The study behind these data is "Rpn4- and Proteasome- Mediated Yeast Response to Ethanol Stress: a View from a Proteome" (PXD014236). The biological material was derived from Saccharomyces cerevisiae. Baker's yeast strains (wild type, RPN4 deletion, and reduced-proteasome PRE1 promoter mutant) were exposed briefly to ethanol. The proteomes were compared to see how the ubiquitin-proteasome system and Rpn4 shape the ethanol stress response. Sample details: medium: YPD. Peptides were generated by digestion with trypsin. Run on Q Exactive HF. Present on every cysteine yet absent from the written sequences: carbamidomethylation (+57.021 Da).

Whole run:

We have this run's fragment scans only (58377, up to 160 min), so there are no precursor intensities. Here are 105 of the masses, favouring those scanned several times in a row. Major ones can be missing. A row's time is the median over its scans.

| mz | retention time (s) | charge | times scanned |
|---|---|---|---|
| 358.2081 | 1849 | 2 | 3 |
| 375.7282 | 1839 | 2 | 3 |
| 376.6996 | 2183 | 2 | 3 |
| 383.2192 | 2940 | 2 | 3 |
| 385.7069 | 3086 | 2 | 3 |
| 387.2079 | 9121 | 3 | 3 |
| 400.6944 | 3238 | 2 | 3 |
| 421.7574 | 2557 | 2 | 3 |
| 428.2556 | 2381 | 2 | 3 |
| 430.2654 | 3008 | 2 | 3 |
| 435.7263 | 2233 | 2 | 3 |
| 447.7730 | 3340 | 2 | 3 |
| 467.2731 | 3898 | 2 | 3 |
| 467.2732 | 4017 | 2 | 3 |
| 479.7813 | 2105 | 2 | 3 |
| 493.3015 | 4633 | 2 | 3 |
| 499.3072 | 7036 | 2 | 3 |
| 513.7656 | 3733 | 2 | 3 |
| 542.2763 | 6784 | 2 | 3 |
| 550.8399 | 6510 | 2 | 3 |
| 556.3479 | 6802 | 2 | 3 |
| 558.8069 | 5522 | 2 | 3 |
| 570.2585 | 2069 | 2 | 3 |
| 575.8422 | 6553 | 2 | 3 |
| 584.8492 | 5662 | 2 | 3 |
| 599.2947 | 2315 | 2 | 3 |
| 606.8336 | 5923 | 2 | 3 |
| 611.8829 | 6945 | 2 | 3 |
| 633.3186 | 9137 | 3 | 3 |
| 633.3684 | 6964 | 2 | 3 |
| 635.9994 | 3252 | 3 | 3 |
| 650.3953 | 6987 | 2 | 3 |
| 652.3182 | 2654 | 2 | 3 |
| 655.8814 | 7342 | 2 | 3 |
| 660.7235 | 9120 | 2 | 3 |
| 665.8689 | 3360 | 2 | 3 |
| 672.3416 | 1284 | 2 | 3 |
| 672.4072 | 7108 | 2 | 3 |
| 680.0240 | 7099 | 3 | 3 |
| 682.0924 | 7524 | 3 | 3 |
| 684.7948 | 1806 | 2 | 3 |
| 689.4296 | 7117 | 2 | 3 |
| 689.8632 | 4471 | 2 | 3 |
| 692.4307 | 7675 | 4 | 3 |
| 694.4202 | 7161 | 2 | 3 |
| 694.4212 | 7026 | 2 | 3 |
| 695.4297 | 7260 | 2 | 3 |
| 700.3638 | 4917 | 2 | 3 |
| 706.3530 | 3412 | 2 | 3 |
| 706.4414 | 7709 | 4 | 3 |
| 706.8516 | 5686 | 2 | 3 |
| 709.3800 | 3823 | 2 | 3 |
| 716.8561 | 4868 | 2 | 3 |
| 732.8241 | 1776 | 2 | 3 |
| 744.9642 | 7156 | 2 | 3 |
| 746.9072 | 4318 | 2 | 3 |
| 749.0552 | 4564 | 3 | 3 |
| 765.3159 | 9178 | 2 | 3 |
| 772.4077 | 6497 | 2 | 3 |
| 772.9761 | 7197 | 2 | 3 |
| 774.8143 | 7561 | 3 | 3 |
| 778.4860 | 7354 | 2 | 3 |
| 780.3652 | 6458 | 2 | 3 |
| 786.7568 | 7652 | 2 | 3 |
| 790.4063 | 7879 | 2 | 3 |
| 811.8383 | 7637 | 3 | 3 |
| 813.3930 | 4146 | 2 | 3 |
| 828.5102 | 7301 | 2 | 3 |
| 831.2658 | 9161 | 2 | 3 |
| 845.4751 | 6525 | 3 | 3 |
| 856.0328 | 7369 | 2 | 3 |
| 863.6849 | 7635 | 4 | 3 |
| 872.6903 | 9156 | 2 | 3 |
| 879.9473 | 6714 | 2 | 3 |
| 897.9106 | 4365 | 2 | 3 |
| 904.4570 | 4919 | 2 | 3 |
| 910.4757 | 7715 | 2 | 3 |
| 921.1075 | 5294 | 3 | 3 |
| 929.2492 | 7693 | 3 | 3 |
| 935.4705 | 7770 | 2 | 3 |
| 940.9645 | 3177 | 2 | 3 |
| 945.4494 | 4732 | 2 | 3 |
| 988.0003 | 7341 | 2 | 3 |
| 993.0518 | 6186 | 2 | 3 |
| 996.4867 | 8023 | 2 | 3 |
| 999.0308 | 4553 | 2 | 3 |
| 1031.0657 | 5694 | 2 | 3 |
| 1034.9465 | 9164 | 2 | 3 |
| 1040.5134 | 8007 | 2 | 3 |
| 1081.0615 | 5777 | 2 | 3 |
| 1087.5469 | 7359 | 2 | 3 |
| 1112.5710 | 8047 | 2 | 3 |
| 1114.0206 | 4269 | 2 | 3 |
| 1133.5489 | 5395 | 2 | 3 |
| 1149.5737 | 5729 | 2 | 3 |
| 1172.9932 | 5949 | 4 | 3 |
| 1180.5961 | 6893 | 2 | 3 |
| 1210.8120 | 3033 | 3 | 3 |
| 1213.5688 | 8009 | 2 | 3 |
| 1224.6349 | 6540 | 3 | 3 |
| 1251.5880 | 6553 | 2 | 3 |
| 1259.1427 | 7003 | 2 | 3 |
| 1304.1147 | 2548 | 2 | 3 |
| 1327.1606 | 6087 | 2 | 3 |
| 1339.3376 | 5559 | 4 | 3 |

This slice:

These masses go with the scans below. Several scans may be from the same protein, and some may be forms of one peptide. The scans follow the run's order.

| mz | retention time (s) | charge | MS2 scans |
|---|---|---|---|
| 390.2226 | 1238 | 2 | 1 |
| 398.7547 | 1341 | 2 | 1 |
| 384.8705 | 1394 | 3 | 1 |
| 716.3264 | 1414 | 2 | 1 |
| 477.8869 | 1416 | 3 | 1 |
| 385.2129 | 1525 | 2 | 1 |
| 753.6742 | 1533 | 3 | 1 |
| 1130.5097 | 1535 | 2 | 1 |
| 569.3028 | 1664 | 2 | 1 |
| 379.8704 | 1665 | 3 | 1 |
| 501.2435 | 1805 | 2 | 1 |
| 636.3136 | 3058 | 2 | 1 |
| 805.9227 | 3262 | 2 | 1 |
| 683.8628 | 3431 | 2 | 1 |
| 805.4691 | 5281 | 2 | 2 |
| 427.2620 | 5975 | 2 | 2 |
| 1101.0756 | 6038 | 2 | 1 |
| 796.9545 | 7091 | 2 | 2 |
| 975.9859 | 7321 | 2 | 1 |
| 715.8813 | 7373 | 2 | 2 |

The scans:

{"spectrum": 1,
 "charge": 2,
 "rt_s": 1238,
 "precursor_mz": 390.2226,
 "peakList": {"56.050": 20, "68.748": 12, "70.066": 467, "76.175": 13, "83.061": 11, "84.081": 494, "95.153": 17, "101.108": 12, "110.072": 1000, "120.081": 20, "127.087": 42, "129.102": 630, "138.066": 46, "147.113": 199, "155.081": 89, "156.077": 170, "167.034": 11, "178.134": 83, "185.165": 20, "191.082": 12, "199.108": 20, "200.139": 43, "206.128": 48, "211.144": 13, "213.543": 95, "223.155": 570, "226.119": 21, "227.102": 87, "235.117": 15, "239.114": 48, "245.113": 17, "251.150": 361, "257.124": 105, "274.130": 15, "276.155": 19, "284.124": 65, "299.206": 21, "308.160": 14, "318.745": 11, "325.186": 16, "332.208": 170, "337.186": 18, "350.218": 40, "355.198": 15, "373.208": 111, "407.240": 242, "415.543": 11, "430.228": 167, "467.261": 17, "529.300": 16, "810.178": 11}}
Plausible peptides:
#1 HLVGPEK (prob. 99%)
Ion assignments:
* 70.066 = immonium P
* 84.081 = immonium K-NH3
* 101.108 = immonium K
* 110.072 = immonium H
* 127.087 = int. GP-CO
* 129.102 = y1-H2O+
* 147.113 = y1+
* 155.081 = int. GP
* 199.108 = int. PE-CO
* 223.155 = a2+
* 227.102 = int. PE
* 251.150 = b2+
* 276.155 = y2+
* 284.124 = int. GPE
* 332.208 = b3-H2O+
* 350.218 = b3+
* 355.198 = y3-H2O+
* 373.208 = y3+
* 407.240 = b4+
* 430.228 = y4+
* 529.300 = y5+

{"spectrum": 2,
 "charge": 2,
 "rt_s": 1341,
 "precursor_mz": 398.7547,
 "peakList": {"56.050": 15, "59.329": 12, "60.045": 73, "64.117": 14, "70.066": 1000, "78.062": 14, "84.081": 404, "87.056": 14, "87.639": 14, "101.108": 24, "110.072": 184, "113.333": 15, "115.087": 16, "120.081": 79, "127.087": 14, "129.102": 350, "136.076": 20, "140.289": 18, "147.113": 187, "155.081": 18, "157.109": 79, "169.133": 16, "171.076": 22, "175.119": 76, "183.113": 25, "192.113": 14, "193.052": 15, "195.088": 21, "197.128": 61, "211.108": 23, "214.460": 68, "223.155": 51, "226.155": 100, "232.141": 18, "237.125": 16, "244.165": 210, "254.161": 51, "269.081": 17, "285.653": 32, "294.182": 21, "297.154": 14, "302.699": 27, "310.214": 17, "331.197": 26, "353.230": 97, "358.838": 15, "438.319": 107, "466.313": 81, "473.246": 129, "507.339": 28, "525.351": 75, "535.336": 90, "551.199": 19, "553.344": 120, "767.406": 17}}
Plausible peptides:
#1 RPVLSPK (prob. 99%)
Ion assignments:
* 60.045 = immonium S
* 70.066 = immonium P
* 84.081 = immonium K-NH3
* 101.108 = immonium K
* 129.102 = y1-H2O+
* 147.113 = y1+
* 169.133 = int. PV-CO
* 197.128 = int. PV
* 226.155 = y2-H2O+
* 244.165 = y2+
* 254.161 = b2+
* 310.214 = int. PVL
* 331.197 = y3+
* 353.230 = b3+
* 438.319 = a4+
* 466.313 = b4+
* 525.351 = a5+
* 535.336 = b5-H2O+
* 553.344 = b5+

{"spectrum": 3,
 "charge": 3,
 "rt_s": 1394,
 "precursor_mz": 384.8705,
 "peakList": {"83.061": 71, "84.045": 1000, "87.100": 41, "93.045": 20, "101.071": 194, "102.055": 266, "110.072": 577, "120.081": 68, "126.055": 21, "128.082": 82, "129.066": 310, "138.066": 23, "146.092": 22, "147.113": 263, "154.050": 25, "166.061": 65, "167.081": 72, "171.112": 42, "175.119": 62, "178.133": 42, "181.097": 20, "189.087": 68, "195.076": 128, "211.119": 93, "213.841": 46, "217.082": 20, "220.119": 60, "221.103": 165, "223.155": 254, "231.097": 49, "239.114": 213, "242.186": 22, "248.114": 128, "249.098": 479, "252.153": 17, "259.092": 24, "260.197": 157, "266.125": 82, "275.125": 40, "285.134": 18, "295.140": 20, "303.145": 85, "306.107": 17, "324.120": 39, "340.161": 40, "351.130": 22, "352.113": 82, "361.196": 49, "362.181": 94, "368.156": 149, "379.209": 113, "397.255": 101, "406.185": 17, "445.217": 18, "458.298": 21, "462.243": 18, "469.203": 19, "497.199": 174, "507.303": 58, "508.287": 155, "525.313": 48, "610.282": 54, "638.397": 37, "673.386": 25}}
Plausible peptides:
#1 QQEEIQHIK (prob. 99%)
Ion assignments:
* 84.045 = immonium E-H2O
* 101.071 = a1+
* 102.055 = immonium E
* 110.072 = immonium H
* 147.113 = y1+
* 239.114 = b2-H2O+
* 242.186 = y2-H2O+
* 260.197 = y2+
* 368.156 = b3-H2O+
* 379.209 = int. IQH
* 397.255 = y3+
* 497.199 = b4-H2O+
* 507.303 = y4-H2O+
* 508.287 = y4-NH3+
* 525.313 = y4+
* 610.282 = b5-H2O+
* 638.397 = y5+

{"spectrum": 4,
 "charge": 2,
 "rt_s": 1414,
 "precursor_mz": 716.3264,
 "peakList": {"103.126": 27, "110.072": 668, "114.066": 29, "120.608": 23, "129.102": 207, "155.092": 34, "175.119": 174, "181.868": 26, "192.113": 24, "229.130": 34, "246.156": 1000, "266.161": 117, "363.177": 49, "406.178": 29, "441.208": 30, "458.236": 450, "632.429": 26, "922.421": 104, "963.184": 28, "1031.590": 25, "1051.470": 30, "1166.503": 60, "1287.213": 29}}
Plausible peptides:
#1 HKDESVYDPDAR (prob. 99%)
Ion assignments:
* 110.072 = immonium H
* 175.119 = y1+
* 229.130 = y2-NH3+
* 246.156 = y2+
* 266.161 = b2+
* 363.177 = b3-H2O+
* 441.208 = y4-NH3+
* 458.236 = y4+
* 922.421 = y8+
* 1051.470 = y9+
* 1166.503 = y10+

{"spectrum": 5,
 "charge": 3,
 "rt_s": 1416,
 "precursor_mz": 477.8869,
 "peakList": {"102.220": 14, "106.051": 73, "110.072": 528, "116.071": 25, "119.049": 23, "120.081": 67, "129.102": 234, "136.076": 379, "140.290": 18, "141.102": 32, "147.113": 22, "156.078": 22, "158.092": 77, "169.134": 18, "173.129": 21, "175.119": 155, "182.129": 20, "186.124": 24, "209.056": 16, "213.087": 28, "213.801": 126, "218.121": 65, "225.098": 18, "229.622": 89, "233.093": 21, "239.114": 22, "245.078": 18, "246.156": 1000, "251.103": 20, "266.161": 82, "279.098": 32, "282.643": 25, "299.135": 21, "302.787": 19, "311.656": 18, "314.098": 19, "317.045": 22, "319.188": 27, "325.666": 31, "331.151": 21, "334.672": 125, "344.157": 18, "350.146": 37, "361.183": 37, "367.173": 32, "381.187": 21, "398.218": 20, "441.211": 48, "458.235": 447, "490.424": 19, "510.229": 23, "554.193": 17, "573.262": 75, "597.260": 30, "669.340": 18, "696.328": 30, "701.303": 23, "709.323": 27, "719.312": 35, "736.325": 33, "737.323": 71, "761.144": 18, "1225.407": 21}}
The same neutral mass as scan 4, in a different charge state and at about the same time. Shared peaks include that scan's b2+, y1+, y2+ and y4+.
Plausible peptides:
#1 HKDESVYDPDAR (prob. 99%)
Ion assignments:
* 110.072 = immonium H
* 136.076 = immonium Y
* 158.092 = y1-NH3+
* 175.119 = y1+
* 213.087 = int. DP
* 229.622 = y4++
* 245.078 = int. DE
* 246.156 = y2+
* 251.103 = int. YD-CO
* 266.161 = b2+
* 279.098 = int. YD
* 299.135 = b5++
* 344.157 = y3-NH3+
* 361.183 = y3+
* 381.187 = b3+
* 441.211 = y4-NH3+
* 458.235 = y4+
* 510.229 = b4+
* 573.262 = y5+
* 597.260 = b5+
* 696.328 = b6+
* 736.325 = y6+

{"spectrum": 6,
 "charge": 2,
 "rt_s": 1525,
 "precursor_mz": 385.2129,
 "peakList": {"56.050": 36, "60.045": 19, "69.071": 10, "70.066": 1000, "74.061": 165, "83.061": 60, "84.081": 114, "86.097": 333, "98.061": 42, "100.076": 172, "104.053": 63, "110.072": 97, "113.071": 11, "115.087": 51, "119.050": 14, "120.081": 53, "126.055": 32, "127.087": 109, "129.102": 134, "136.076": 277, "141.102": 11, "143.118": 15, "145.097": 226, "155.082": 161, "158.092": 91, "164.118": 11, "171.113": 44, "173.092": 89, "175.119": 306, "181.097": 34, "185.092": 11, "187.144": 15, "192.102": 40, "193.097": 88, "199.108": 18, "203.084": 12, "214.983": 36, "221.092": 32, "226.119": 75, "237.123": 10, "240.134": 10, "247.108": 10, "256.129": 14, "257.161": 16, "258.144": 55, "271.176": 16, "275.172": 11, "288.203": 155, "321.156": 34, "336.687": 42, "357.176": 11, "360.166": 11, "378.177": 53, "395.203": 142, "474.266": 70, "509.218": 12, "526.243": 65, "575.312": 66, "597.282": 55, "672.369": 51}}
Plausible peptides:
#1 PPTGELR (prob. 98%)
Ion assignments:
* 70.066 = immonium P
* 74.061 = immonium T
* 86.097 = immonium L/I
* 158.092 = y1-NH3+
* 171.113 = int. PT-CO
* 175.119 = y1+
* 181.097 = int. PT-H2O
* 199.108 = int. PT
* 256.129 = int. PTG
* 271.176 = y2-NH3+
* 288.203 = y2+
* 336.687 = y6++
* 474.266 = y4+
* 575.312 = y5+
* 672.369 = y6+

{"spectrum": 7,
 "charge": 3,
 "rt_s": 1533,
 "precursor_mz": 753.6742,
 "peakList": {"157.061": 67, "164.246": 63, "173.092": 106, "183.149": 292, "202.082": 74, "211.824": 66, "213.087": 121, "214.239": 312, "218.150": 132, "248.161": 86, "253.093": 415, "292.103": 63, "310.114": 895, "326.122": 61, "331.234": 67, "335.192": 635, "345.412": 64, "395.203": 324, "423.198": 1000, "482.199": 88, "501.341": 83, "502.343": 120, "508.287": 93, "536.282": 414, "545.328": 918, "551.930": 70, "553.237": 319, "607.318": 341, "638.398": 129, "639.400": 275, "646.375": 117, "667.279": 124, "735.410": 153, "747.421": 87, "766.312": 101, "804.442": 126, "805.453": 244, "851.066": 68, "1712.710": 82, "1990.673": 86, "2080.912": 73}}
Plausible peptides:
#1 AEGSHANSPDSSNSNGTTPISTK (prob. 90%)
Ion assignments:
* 173.092 = a2+
* 248.161 = y2+
* 335.192 = y3+
* 482.199 = b5+
* 545.328 = y5+
* 553.237 = b6+
* 646.375 = y6+
* 667.279 = b7+
* 747.421 = y7+
* 804.442 = y8+

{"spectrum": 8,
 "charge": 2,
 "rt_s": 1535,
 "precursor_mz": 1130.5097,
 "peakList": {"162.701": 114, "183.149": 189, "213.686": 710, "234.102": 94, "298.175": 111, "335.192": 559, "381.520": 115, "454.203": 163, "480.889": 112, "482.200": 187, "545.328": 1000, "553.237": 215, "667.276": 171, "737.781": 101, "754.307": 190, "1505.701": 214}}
Plausible peptides:
#1 AEGSHANSPDSSNSNGTTPISTK at M+1 (prob. 90%)
Ion assignments:
* 298.175 = int. PIS
* 335.192 = y3+
* 454.203 = a5+
* 482.200 = b5+
* 545.328 = y5+
* 553.237 = b6+
* 667.276 = b7+
* 754.307 = b8+
* 1505.701 = y15+

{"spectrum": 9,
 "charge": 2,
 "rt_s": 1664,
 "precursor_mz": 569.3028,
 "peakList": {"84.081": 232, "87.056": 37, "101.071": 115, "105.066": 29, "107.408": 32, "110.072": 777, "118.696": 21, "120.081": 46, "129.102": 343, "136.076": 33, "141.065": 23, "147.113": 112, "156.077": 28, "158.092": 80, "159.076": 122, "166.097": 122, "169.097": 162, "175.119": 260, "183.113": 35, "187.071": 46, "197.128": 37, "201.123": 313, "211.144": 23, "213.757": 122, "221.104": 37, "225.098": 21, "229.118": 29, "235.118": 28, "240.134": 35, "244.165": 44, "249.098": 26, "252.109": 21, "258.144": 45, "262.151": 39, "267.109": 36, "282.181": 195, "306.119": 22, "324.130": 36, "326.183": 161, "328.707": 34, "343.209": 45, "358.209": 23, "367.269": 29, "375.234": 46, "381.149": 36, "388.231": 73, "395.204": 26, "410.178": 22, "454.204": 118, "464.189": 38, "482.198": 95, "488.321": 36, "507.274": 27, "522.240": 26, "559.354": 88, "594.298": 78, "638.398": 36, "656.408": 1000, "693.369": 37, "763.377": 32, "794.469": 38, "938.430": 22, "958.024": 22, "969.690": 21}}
Plausible peptides:
#1 TGGEHPAIISR (prob. 99%)
Ion assignments:
* 110.072 = immonium H
* 141.065 = b2-H2O+
* 158.092 = y1-NH3+
* 159.076 = b2+
* 169.097 = int. PA
* 175.119 = y1+
* 183.113 = int. IS-H2O
* 187.071 = int. GE
* 201.123 = int. IS
* 235.118 = int. HP
* 249.098 = int. EH-H2O
* 262.151 = y2+
* 267.109 = int. EH
* 282.181 = int. PAI
* 306.119 = int. GEH-H2O
* 324.130 = int. GEH
* 328.707 = y6++
* 358.209 = y3-NH3+
* 375.234 = y3+
* 381.149 = int. GGEH
* 388.231 = y7-H2O++
* 454.204 = a5+
* 464.189 = b5-H2O+
* 482.198 = b5+
* 488.321 = y4+
* 559.354 = y5+
* 638.398 = y6-H2O+
* 656.408 = y6+
* 763.377 = b8+

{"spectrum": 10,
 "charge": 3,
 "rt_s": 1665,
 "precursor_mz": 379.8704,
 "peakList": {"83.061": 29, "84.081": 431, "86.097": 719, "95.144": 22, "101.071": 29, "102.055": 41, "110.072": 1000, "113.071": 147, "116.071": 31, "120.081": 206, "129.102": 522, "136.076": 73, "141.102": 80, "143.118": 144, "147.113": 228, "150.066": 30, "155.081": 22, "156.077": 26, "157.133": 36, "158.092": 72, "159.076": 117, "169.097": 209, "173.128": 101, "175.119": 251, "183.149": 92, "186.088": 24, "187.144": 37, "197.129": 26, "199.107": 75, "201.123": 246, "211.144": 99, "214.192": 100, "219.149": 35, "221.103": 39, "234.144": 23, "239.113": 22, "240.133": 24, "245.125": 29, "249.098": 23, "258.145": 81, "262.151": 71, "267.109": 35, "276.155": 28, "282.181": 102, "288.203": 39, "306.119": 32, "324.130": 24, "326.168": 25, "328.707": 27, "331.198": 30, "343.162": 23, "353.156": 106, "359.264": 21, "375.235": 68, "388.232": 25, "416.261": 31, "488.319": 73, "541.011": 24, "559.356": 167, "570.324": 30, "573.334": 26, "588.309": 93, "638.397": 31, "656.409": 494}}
The same neutral mass as scan 9, at another charge and at about the same time. Recurring here: scan 9's b2+, y1+, y2+, y3+, y4+, y5+, y6+ and y6++.
Plausible peptides:
#1 TGGEHPAIISR (prob. 99%)
Ion assignments:
* 86.097 = immonium L/I
* 102.055 = immonium E
* 110.072 = immonium H
* 141.102 = int. PA-CO
* 158.092 = y1-NH3+
* 159.076 = b2+
* 169.097 = int. PA
* 173.128 = int. IS-CO
* 175.119 = y1+
* 201.123 = int. IS
* 239.113 = int. EH-CO
* 245.125 = y2-NH3+
* 249.098 = int. EH-H2O
* 262.151 = y2+
* 267.109 = int. EH
* 282.181 = int. PAI
* 306.119 = int. GEH-H2O
* 324.130 = int. GEH
* 328.707 = y6++
* 375.235 = y3+
* 388.232 = y7-H2O++
* 488.319 = y4+
* 559.356 = y5+
* 638.397 = y6-H2O+
* 656.409 = y6+

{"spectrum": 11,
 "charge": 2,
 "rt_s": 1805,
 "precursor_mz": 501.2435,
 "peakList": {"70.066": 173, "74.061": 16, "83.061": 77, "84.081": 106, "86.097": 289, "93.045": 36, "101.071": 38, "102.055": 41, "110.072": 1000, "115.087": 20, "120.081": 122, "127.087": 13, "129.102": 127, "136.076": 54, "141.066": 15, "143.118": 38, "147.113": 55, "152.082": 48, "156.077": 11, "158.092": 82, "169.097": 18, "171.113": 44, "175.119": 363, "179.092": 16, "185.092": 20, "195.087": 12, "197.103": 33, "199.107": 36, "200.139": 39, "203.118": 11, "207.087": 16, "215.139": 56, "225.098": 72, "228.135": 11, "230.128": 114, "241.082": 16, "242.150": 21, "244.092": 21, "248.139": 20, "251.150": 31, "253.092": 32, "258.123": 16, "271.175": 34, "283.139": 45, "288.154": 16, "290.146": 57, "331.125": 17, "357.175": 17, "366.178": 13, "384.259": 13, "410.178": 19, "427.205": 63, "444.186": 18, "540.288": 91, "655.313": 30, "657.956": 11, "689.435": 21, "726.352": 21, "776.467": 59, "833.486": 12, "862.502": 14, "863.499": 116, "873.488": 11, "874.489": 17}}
Plausible peptides:
#1 QFADLHDR (prob. 99%)
Ion assignments:
* 86.097 = immonium L/I
* 101.071 = a1+
* 110.072 = immonium H
* 120.081 = immonium F
* 158.092 = y1-NH3+
* 175.119 = y1+
* 225.098 = int. HD-CO
* 248.139 = a2+
* 251.150 = int. LH
* 253.092 = int. HD
* 258.123 = b2-H2O+
* 290.146 = y2+
* 366.178 = int. DLH
* 410.178 = y3-NH3+
* 427.205 = y3+
* 444.186 = b4-H2O+
* 540.288 = y4+
* 655.313 = y5+
* 726.352 = y6+

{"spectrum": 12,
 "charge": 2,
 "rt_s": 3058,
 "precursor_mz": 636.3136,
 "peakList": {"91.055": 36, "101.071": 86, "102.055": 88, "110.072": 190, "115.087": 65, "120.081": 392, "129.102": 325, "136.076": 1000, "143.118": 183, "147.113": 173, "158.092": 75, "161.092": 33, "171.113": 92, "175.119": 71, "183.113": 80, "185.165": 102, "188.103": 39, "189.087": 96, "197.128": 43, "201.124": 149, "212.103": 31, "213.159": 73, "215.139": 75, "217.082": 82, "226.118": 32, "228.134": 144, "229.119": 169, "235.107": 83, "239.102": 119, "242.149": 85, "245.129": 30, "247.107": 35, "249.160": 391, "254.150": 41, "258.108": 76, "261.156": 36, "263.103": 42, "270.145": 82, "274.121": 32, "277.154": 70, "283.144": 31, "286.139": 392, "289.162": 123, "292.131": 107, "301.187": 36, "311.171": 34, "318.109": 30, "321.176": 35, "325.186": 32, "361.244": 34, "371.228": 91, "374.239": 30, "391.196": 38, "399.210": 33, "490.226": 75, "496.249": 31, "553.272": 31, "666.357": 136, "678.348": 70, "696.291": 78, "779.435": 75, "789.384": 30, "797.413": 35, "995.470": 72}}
Plausible peptides:
#1 YLTSEGMETLK (prob. 50%)
Ion assignments:
* 102.055 = immonium E
* 129.102 = y1-H2O+
* 136.076 = immonium Y
* 147.113 = y1+
* 249.160 = a2+
* 277.154 = b2+
* 311.171 = y5++
* 318.109 = int. EGM
* 361.244 = y3+
* 678.348 = y6+
* 789.384 = y7-H2O+
* 995.470 = y9+

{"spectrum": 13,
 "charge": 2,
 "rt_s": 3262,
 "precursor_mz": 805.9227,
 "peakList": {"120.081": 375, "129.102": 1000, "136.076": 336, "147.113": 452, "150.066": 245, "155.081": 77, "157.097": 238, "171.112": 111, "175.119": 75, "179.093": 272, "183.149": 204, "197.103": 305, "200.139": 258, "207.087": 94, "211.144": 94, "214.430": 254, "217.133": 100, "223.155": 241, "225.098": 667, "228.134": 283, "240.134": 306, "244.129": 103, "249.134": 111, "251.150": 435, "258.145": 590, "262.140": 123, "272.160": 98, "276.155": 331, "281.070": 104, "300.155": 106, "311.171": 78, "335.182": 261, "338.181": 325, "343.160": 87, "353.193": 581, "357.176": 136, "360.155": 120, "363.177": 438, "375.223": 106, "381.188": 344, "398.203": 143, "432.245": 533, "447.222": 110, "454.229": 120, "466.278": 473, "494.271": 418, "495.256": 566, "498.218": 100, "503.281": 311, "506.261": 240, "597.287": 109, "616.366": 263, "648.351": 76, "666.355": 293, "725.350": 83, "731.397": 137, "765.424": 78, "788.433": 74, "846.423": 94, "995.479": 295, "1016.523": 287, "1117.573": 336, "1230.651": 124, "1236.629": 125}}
Plausible peptides:
#1 GVSHLTAVDDLAGVEK (prob. 99%)
Ion assignments:
* 129.102 = a2+
* 147.113 = y1+
* 157.097 = b2+
* 171.112 = int. AV
* 197.103 = int. SH-CO
* 207.087 = int. SH-H2O
* 223.155 = int. HL-CO
* 225.098 = int. SH
* 228.134 = int. AGV
* 244.129 = b3+
* 251.150 = int. HL
* 258.145 = y2-H2O+
* 272.160 = int. TAV
* 276.155 = y2+
* 300.155 = int. DLA
* 338.181 = int. SHL
* 353.193 = a4+
* 357.176 = int. DLAG
* 363.177 = b4-H2O+
* 375.223 = y3+
* 381.188 = b4+
* 432.245 = y4+
* 466.278 = a5+
* 494.271 = b5+
* 503.281 = y5+
* 616.366 = y6+
* 648.351 = b7-H2O+
* 666.355 = b7+
* 731.397 = y7+
* 765.424 = b8+
* 846.423 = y8+
* 995.479 = b10+
* 1016.523 = y10+
* 1117.573 = y11+
* 1230.651 = y12+
* 1236.629 = b13+

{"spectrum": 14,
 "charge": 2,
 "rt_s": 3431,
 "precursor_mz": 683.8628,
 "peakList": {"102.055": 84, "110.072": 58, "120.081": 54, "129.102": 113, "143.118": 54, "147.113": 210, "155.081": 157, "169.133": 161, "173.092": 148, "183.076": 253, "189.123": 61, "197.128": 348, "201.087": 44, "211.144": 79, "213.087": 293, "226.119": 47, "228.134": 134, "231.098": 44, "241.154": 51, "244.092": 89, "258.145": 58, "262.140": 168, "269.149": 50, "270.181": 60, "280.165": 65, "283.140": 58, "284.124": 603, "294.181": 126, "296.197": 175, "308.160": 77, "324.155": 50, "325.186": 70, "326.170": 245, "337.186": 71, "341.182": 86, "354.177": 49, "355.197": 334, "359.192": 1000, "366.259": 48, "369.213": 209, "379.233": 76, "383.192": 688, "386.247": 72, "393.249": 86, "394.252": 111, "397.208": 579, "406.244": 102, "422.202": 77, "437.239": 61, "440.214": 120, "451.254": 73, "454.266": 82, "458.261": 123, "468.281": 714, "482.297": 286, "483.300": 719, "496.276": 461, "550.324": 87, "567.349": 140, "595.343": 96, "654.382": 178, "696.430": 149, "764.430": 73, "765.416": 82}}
Plausible peptides:
#1 EADGLVQPVVPDK (prob. 99%)
Ion assignments:
* 102.055 = a1+
* 129.102 = y1-H2O+
* 147.113 = y1+
* 173.092 = a2+
* 183.076 = b2-H2O+
* 201.087 = b2+
* 244.092 = int. ADG
* 262.140 = y2+
* 270.181 = int. GLV
* 296.197 = int. PVV
* 325.186 = int. VQP
* 341.182 = y3-H2O+
* 359.192 = y3+
* 393.249 = int. PVVP
* 458.261 = y4+
* 654.382 = y6+
* 764.430 = y7-H2O+
* 765.416 = y7-NH3+

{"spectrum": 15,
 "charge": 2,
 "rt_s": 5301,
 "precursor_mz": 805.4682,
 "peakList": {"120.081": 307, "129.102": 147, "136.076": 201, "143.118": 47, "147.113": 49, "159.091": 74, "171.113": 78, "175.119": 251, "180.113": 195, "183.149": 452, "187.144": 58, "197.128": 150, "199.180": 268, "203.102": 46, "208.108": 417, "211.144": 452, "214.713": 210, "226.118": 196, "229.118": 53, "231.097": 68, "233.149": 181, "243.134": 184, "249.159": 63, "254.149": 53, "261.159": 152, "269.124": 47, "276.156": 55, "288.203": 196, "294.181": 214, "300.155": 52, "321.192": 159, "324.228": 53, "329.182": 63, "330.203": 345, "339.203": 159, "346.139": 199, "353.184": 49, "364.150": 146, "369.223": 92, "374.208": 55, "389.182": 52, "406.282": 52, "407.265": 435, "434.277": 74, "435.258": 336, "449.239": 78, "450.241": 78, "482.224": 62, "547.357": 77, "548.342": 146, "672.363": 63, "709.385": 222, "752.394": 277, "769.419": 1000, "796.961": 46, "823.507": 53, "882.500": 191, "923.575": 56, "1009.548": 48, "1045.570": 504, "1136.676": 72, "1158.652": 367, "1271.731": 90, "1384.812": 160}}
Compared with scan 6, this peptide measures about 840.51 Da heavier. Recurring here: that scan's y1+, y2+ and y6+.
Plausible peptides:
#1 QPIIIYIPPTGELR (prob. 99%)
Ion assignments:
* 136.076 = immonium Y
* 175.119 = y1+
* 183.149 = int. PI-CO
* 208.108 = b2-H2O+
* 211.144 = int. PI
* 226.118 = b2+
* 243.134 = int. EL
* 288.203 = y2+
* 300.155 = int. GEL
* 321.192 = b3-H2O+
* 324.228 = int. PII
* 339.203 = b3+
* 353.184 = int. PPTG
* 374.208 = int. YIP
* 434.277 = b4-H2O+
* 435.258 = b4-NH3+
* 482.224 = int. PPTGE
* 547.357 = b5-H2O+
* 548.342 = b5-NH3+
* 672.363 = y6+
* 752.394 = y7-NH3+
* 769.419 = y7+
* 796.961 = parent-NH3++
* 823.507 = b7-H2O+
* 882.500 = y8+
* 1045.570 = y9+
* 1136.676 = b10+
* 1158.652 = y10+
* 1271.731 = y11+
* 1384.812 = y12+

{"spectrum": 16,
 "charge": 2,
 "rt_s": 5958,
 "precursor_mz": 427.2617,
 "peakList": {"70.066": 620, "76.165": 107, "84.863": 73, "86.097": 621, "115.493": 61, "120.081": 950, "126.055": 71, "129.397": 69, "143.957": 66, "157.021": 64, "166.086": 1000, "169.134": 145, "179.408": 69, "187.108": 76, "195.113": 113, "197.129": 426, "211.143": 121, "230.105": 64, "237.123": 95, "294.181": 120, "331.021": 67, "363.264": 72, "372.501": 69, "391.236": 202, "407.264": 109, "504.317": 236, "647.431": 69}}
Plausible peptides:
#1 LPPPVLAF (prob. 98%)
Ion assignments:
* 70.066 = immonium P
* 86.097 = immonium L/I
* 120.081 = immonium F
* 166.086 = y1+
* 169.134 = int. PV-CO
* 195.113 = int. PP
* 197.129 = int. PV
* 211.143 = b2+
* 237.123 = y2+
* 294.181 = int. PPV
* 391.236 = int. PPPV
* 407.264 = int. PPVL
* 504.317 = b5+

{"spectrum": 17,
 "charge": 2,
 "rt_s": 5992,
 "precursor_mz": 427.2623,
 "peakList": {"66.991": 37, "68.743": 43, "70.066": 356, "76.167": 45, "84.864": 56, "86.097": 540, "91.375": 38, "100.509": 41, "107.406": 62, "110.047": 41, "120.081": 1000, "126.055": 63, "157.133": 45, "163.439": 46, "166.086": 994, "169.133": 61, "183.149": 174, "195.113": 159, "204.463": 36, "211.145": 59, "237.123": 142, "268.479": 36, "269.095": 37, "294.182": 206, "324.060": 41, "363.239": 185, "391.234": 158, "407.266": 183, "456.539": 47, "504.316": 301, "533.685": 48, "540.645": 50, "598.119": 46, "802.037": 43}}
The same precursor as scan 16. Recurring here: that scan's b2+, b5+, y1+ and y2+.
Plausible peptides:
#1 LPPPVLAF (prob. 95%)
Ion assignments:
* 70.066 = immonium P
* 86.097 = immonium L/I
* 120.081 = immonium F
* 166.086 = y1+
* 183.149 = a2+
* 195.113 = int. PP
* 211.145 = b2+
* 237.123 = y2+
* 294.182 = int. PPV
* 391.234 = int. PPPV
* 407.266 = int. PPVL
* 504.316 = b5+

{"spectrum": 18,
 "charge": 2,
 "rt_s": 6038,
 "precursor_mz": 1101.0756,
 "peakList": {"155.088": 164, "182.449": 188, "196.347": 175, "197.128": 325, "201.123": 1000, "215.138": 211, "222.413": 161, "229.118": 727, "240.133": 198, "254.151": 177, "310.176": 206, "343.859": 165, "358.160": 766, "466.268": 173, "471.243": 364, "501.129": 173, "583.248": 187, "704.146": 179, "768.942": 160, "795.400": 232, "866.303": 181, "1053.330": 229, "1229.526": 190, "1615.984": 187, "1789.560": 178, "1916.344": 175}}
Plausible peptides:
#1 DIEILVHTTQDLINEGVYK at M+1 (prob. 80%)
Ion assignments:
* 201.123 = a2+
* 229.118 = b2+
* 310.176 = y2+
* 358.160 = b3+
* 466.268 = y4+
* 471.243 = b4+

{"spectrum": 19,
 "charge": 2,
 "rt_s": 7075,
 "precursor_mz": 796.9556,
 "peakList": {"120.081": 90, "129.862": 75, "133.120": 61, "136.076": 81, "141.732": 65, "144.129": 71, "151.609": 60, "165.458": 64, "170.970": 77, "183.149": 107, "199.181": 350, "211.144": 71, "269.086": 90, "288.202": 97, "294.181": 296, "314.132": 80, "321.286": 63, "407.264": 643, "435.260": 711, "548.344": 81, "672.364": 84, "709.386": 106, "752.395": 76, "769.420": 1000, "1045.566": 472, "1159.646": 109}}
Relative to scan 15, this peptide measures about 17.03 Da lighter. The peaks in common include that scan's y2+, y6+, y7+ and y9+.
Plausible peptides:
#1 [Gln->pyro-Glu]-QPIIIYIPPTGELR (prob. 90%)
Ion assignments:
* 136.076 = immonium Y
* 183.149 = int. PI-CO
* 211.144 = int. PI
* 288.202 = y2+
* 294.181 = a3+
* 407.264 = a4+
* 435.260 = b4+
* 548.344 = b5+
* 672.364 = y6+
* 752.395 = y7-NH3+
* 769.420 = y7+
* 1045.566 = y9+
* 1159.646 = b11-NH3+

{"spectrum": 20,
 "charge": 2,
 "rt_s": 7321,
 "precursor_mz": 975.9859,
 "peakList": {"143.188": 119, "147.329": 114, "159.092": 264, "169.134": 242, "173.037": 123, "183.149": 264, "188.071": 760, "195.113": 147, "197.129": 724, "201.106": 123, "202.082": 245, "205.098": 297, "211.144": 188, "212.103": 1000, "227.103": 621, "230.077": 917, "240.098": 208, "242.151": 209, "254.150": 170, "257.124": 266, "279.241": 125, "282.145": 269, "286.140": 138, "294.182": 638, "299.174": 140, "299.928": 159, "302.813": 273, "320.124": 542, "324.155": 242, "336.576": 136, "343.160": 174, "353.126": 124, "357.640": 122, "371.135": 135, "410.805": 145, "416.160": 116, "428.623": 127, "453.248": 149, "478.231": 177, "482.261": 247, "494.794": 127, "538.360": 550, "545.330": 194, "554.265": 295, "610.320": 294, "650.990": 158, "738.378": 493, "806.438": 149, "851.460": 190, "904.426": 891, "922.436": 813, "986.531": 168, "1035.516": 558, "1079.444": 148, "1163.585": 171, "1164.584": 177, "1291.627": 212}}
Plausible peptides:
#1 VPMPEPPSSLQQLINDW (prob. 99%)
Ion assignments:
* 159.092 = immonium W
* 169.134 = a2+
* 197.129 = b2+
* 205.098 = y1+
* 282.145 = int. PPS
* 320.124 = y2+
* 324.155 = int. PEP
* 343.160 = int. IND
* 416.160 = y3-H2O+
* 482.261 = int. PPSSL
* 554.265 = b5+
* 610.320 = int. PPSSLQ
* 904.426 = b9-H2O+
* 922.436 = b9+
* 1035.516 = b10+
* 1163.585 = b11+
* 1164.584 = b11+ M+1
* 1291.627 = b12+

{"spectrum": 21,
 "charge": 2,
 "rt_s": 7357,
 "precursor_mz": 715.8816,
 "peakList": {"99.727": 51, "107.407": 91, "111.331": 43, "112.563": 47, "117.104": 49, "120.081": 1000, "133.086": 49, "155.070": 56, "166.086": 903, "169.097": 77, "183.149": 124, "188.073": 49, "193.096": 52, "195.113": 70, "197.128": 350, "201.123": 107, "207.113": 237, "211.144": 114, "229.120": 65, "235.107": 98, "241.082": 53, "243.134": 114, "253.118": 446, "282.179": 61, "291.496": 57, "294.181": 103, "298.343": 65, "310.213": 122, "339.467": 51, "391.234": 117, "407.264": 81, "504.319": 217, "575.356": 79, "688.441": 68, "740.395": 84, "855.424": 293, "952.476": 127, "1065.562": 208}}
Relative to scan 17, the neutral mass is about 577.24 Da heavier. Shared peaks include that scan's b2+, b5+ and y1+.
Plausible peptides:
#1 LPPPVLAFDDISF (prob. 99%)
Ion assignments:
* 120.081 = immonium F
* 166.086 = y1+
* 183.149 = a2+
* 195.113 = int. PP
* 197.128 = int. PV
* 201.123 = int. IS
* 211.144 = b2+
* 229.120 = int. DI
* 235.107 = y2-H2O+
* 253.118 = y2+
* 294.181 = int. PPV
* 310.213 = int. PVL
* 391.234 = int. PPPV
* 407.264 = int. PPVL
* 504.319 = b5+
* 575.356 = int. PPPVLA
* 688.441 = b7+
* 1065.562 = b10+

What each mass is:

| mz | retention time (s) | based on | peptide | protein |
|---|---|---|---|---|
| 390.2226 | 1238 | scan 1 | HLVGPEK | YML079W |
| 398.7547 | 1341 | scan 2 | RPVLSPK | PRP19 |
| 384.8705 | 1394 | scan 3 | QQEEIQHIK | ARB1 |
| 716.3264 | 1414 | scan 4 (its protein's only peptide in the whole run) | HKDESVYDPDAR | BIM1 (rests on one peptide) |
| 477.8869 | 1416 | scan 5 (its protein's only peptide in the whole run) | HKDESVYDPDAR | BIM1 (rests on one peptide) |
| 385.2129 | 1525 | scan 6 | PPTGELR | ACC1 |
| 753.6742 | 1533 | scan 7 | AEGSHANSPDSSNSNGTTPISTK | GNP1 |
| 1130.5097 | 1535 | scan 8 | AEGSHANSPDSSNSNGTTPISTK at M+1 | GNP1 |
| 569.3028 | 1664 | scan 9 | TGGEHPAIISR | PRP19 |
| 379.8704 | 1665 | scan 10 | TGGEHPAIISR | PRP19 |
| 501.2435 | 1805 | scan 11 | QFADLHDR | ACC1 (or a close relative) |
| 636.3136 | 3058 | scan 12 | YLTSEGMETLK (uncertain) | ACC1, if the peptide is right |
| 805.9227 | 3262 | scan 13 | GVSHLTAVDDLAGVEK | ACC1 |
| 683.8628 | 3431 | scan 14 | EADGLVQPVVPDK | ARB1 |
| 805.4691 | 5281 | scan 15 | QPIIIYIPPTGELR | ACC1 |
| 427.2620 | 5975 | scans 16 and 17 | LPPPVLAF | ARB1 |
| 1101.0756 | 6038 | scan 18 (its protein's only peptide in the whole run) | DIEILVHTTQDLINEGVYK at M+1 (uncertain) | BIM1, if the peptide is right (rests on one peptide) |
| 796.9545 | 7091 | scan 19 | [Gln->pyro-Glu]-QPIIIYIPPTGELR | ACC1 |
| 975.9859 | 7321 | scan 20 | VPMPEPPSSLQQLINDW | YML079W |
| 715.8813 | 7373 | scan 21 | LPPPVLAFDDISF | ARB1 |

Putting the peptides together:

- Scans 1 and 20: 2 peptides of Uncharacterized protein YML079W (YML079W, Q03629). These scans cover residues 21-37 and 187-193 of its 201 residues.
- Scans 2, 9 and 10: 2 peptides of Pre-mRNA-processing factor 19 (PRP19, P32523). These scans cover residues 12-18 and 241-251 of its 503 residues.
- Scans 3, 14, 16, 17 and 21: 4 peptides of ABC transporter ATP-binding protein ARB1 (ARB1, P40024). These scans cover residues 329-337, 364-376 and 388-400 of its 610 residues.
- Scans 6, 11, 13, 15 and 19: 4 peptides of Acetyl-CoA carboxylase (ACC1, Q00955). These scans cover residues 1787-1802, 1983-1996 and 2092-2099 of its 2233 residues. 1 of the peptides could also come from a close relative. Scan 12 may belong here too.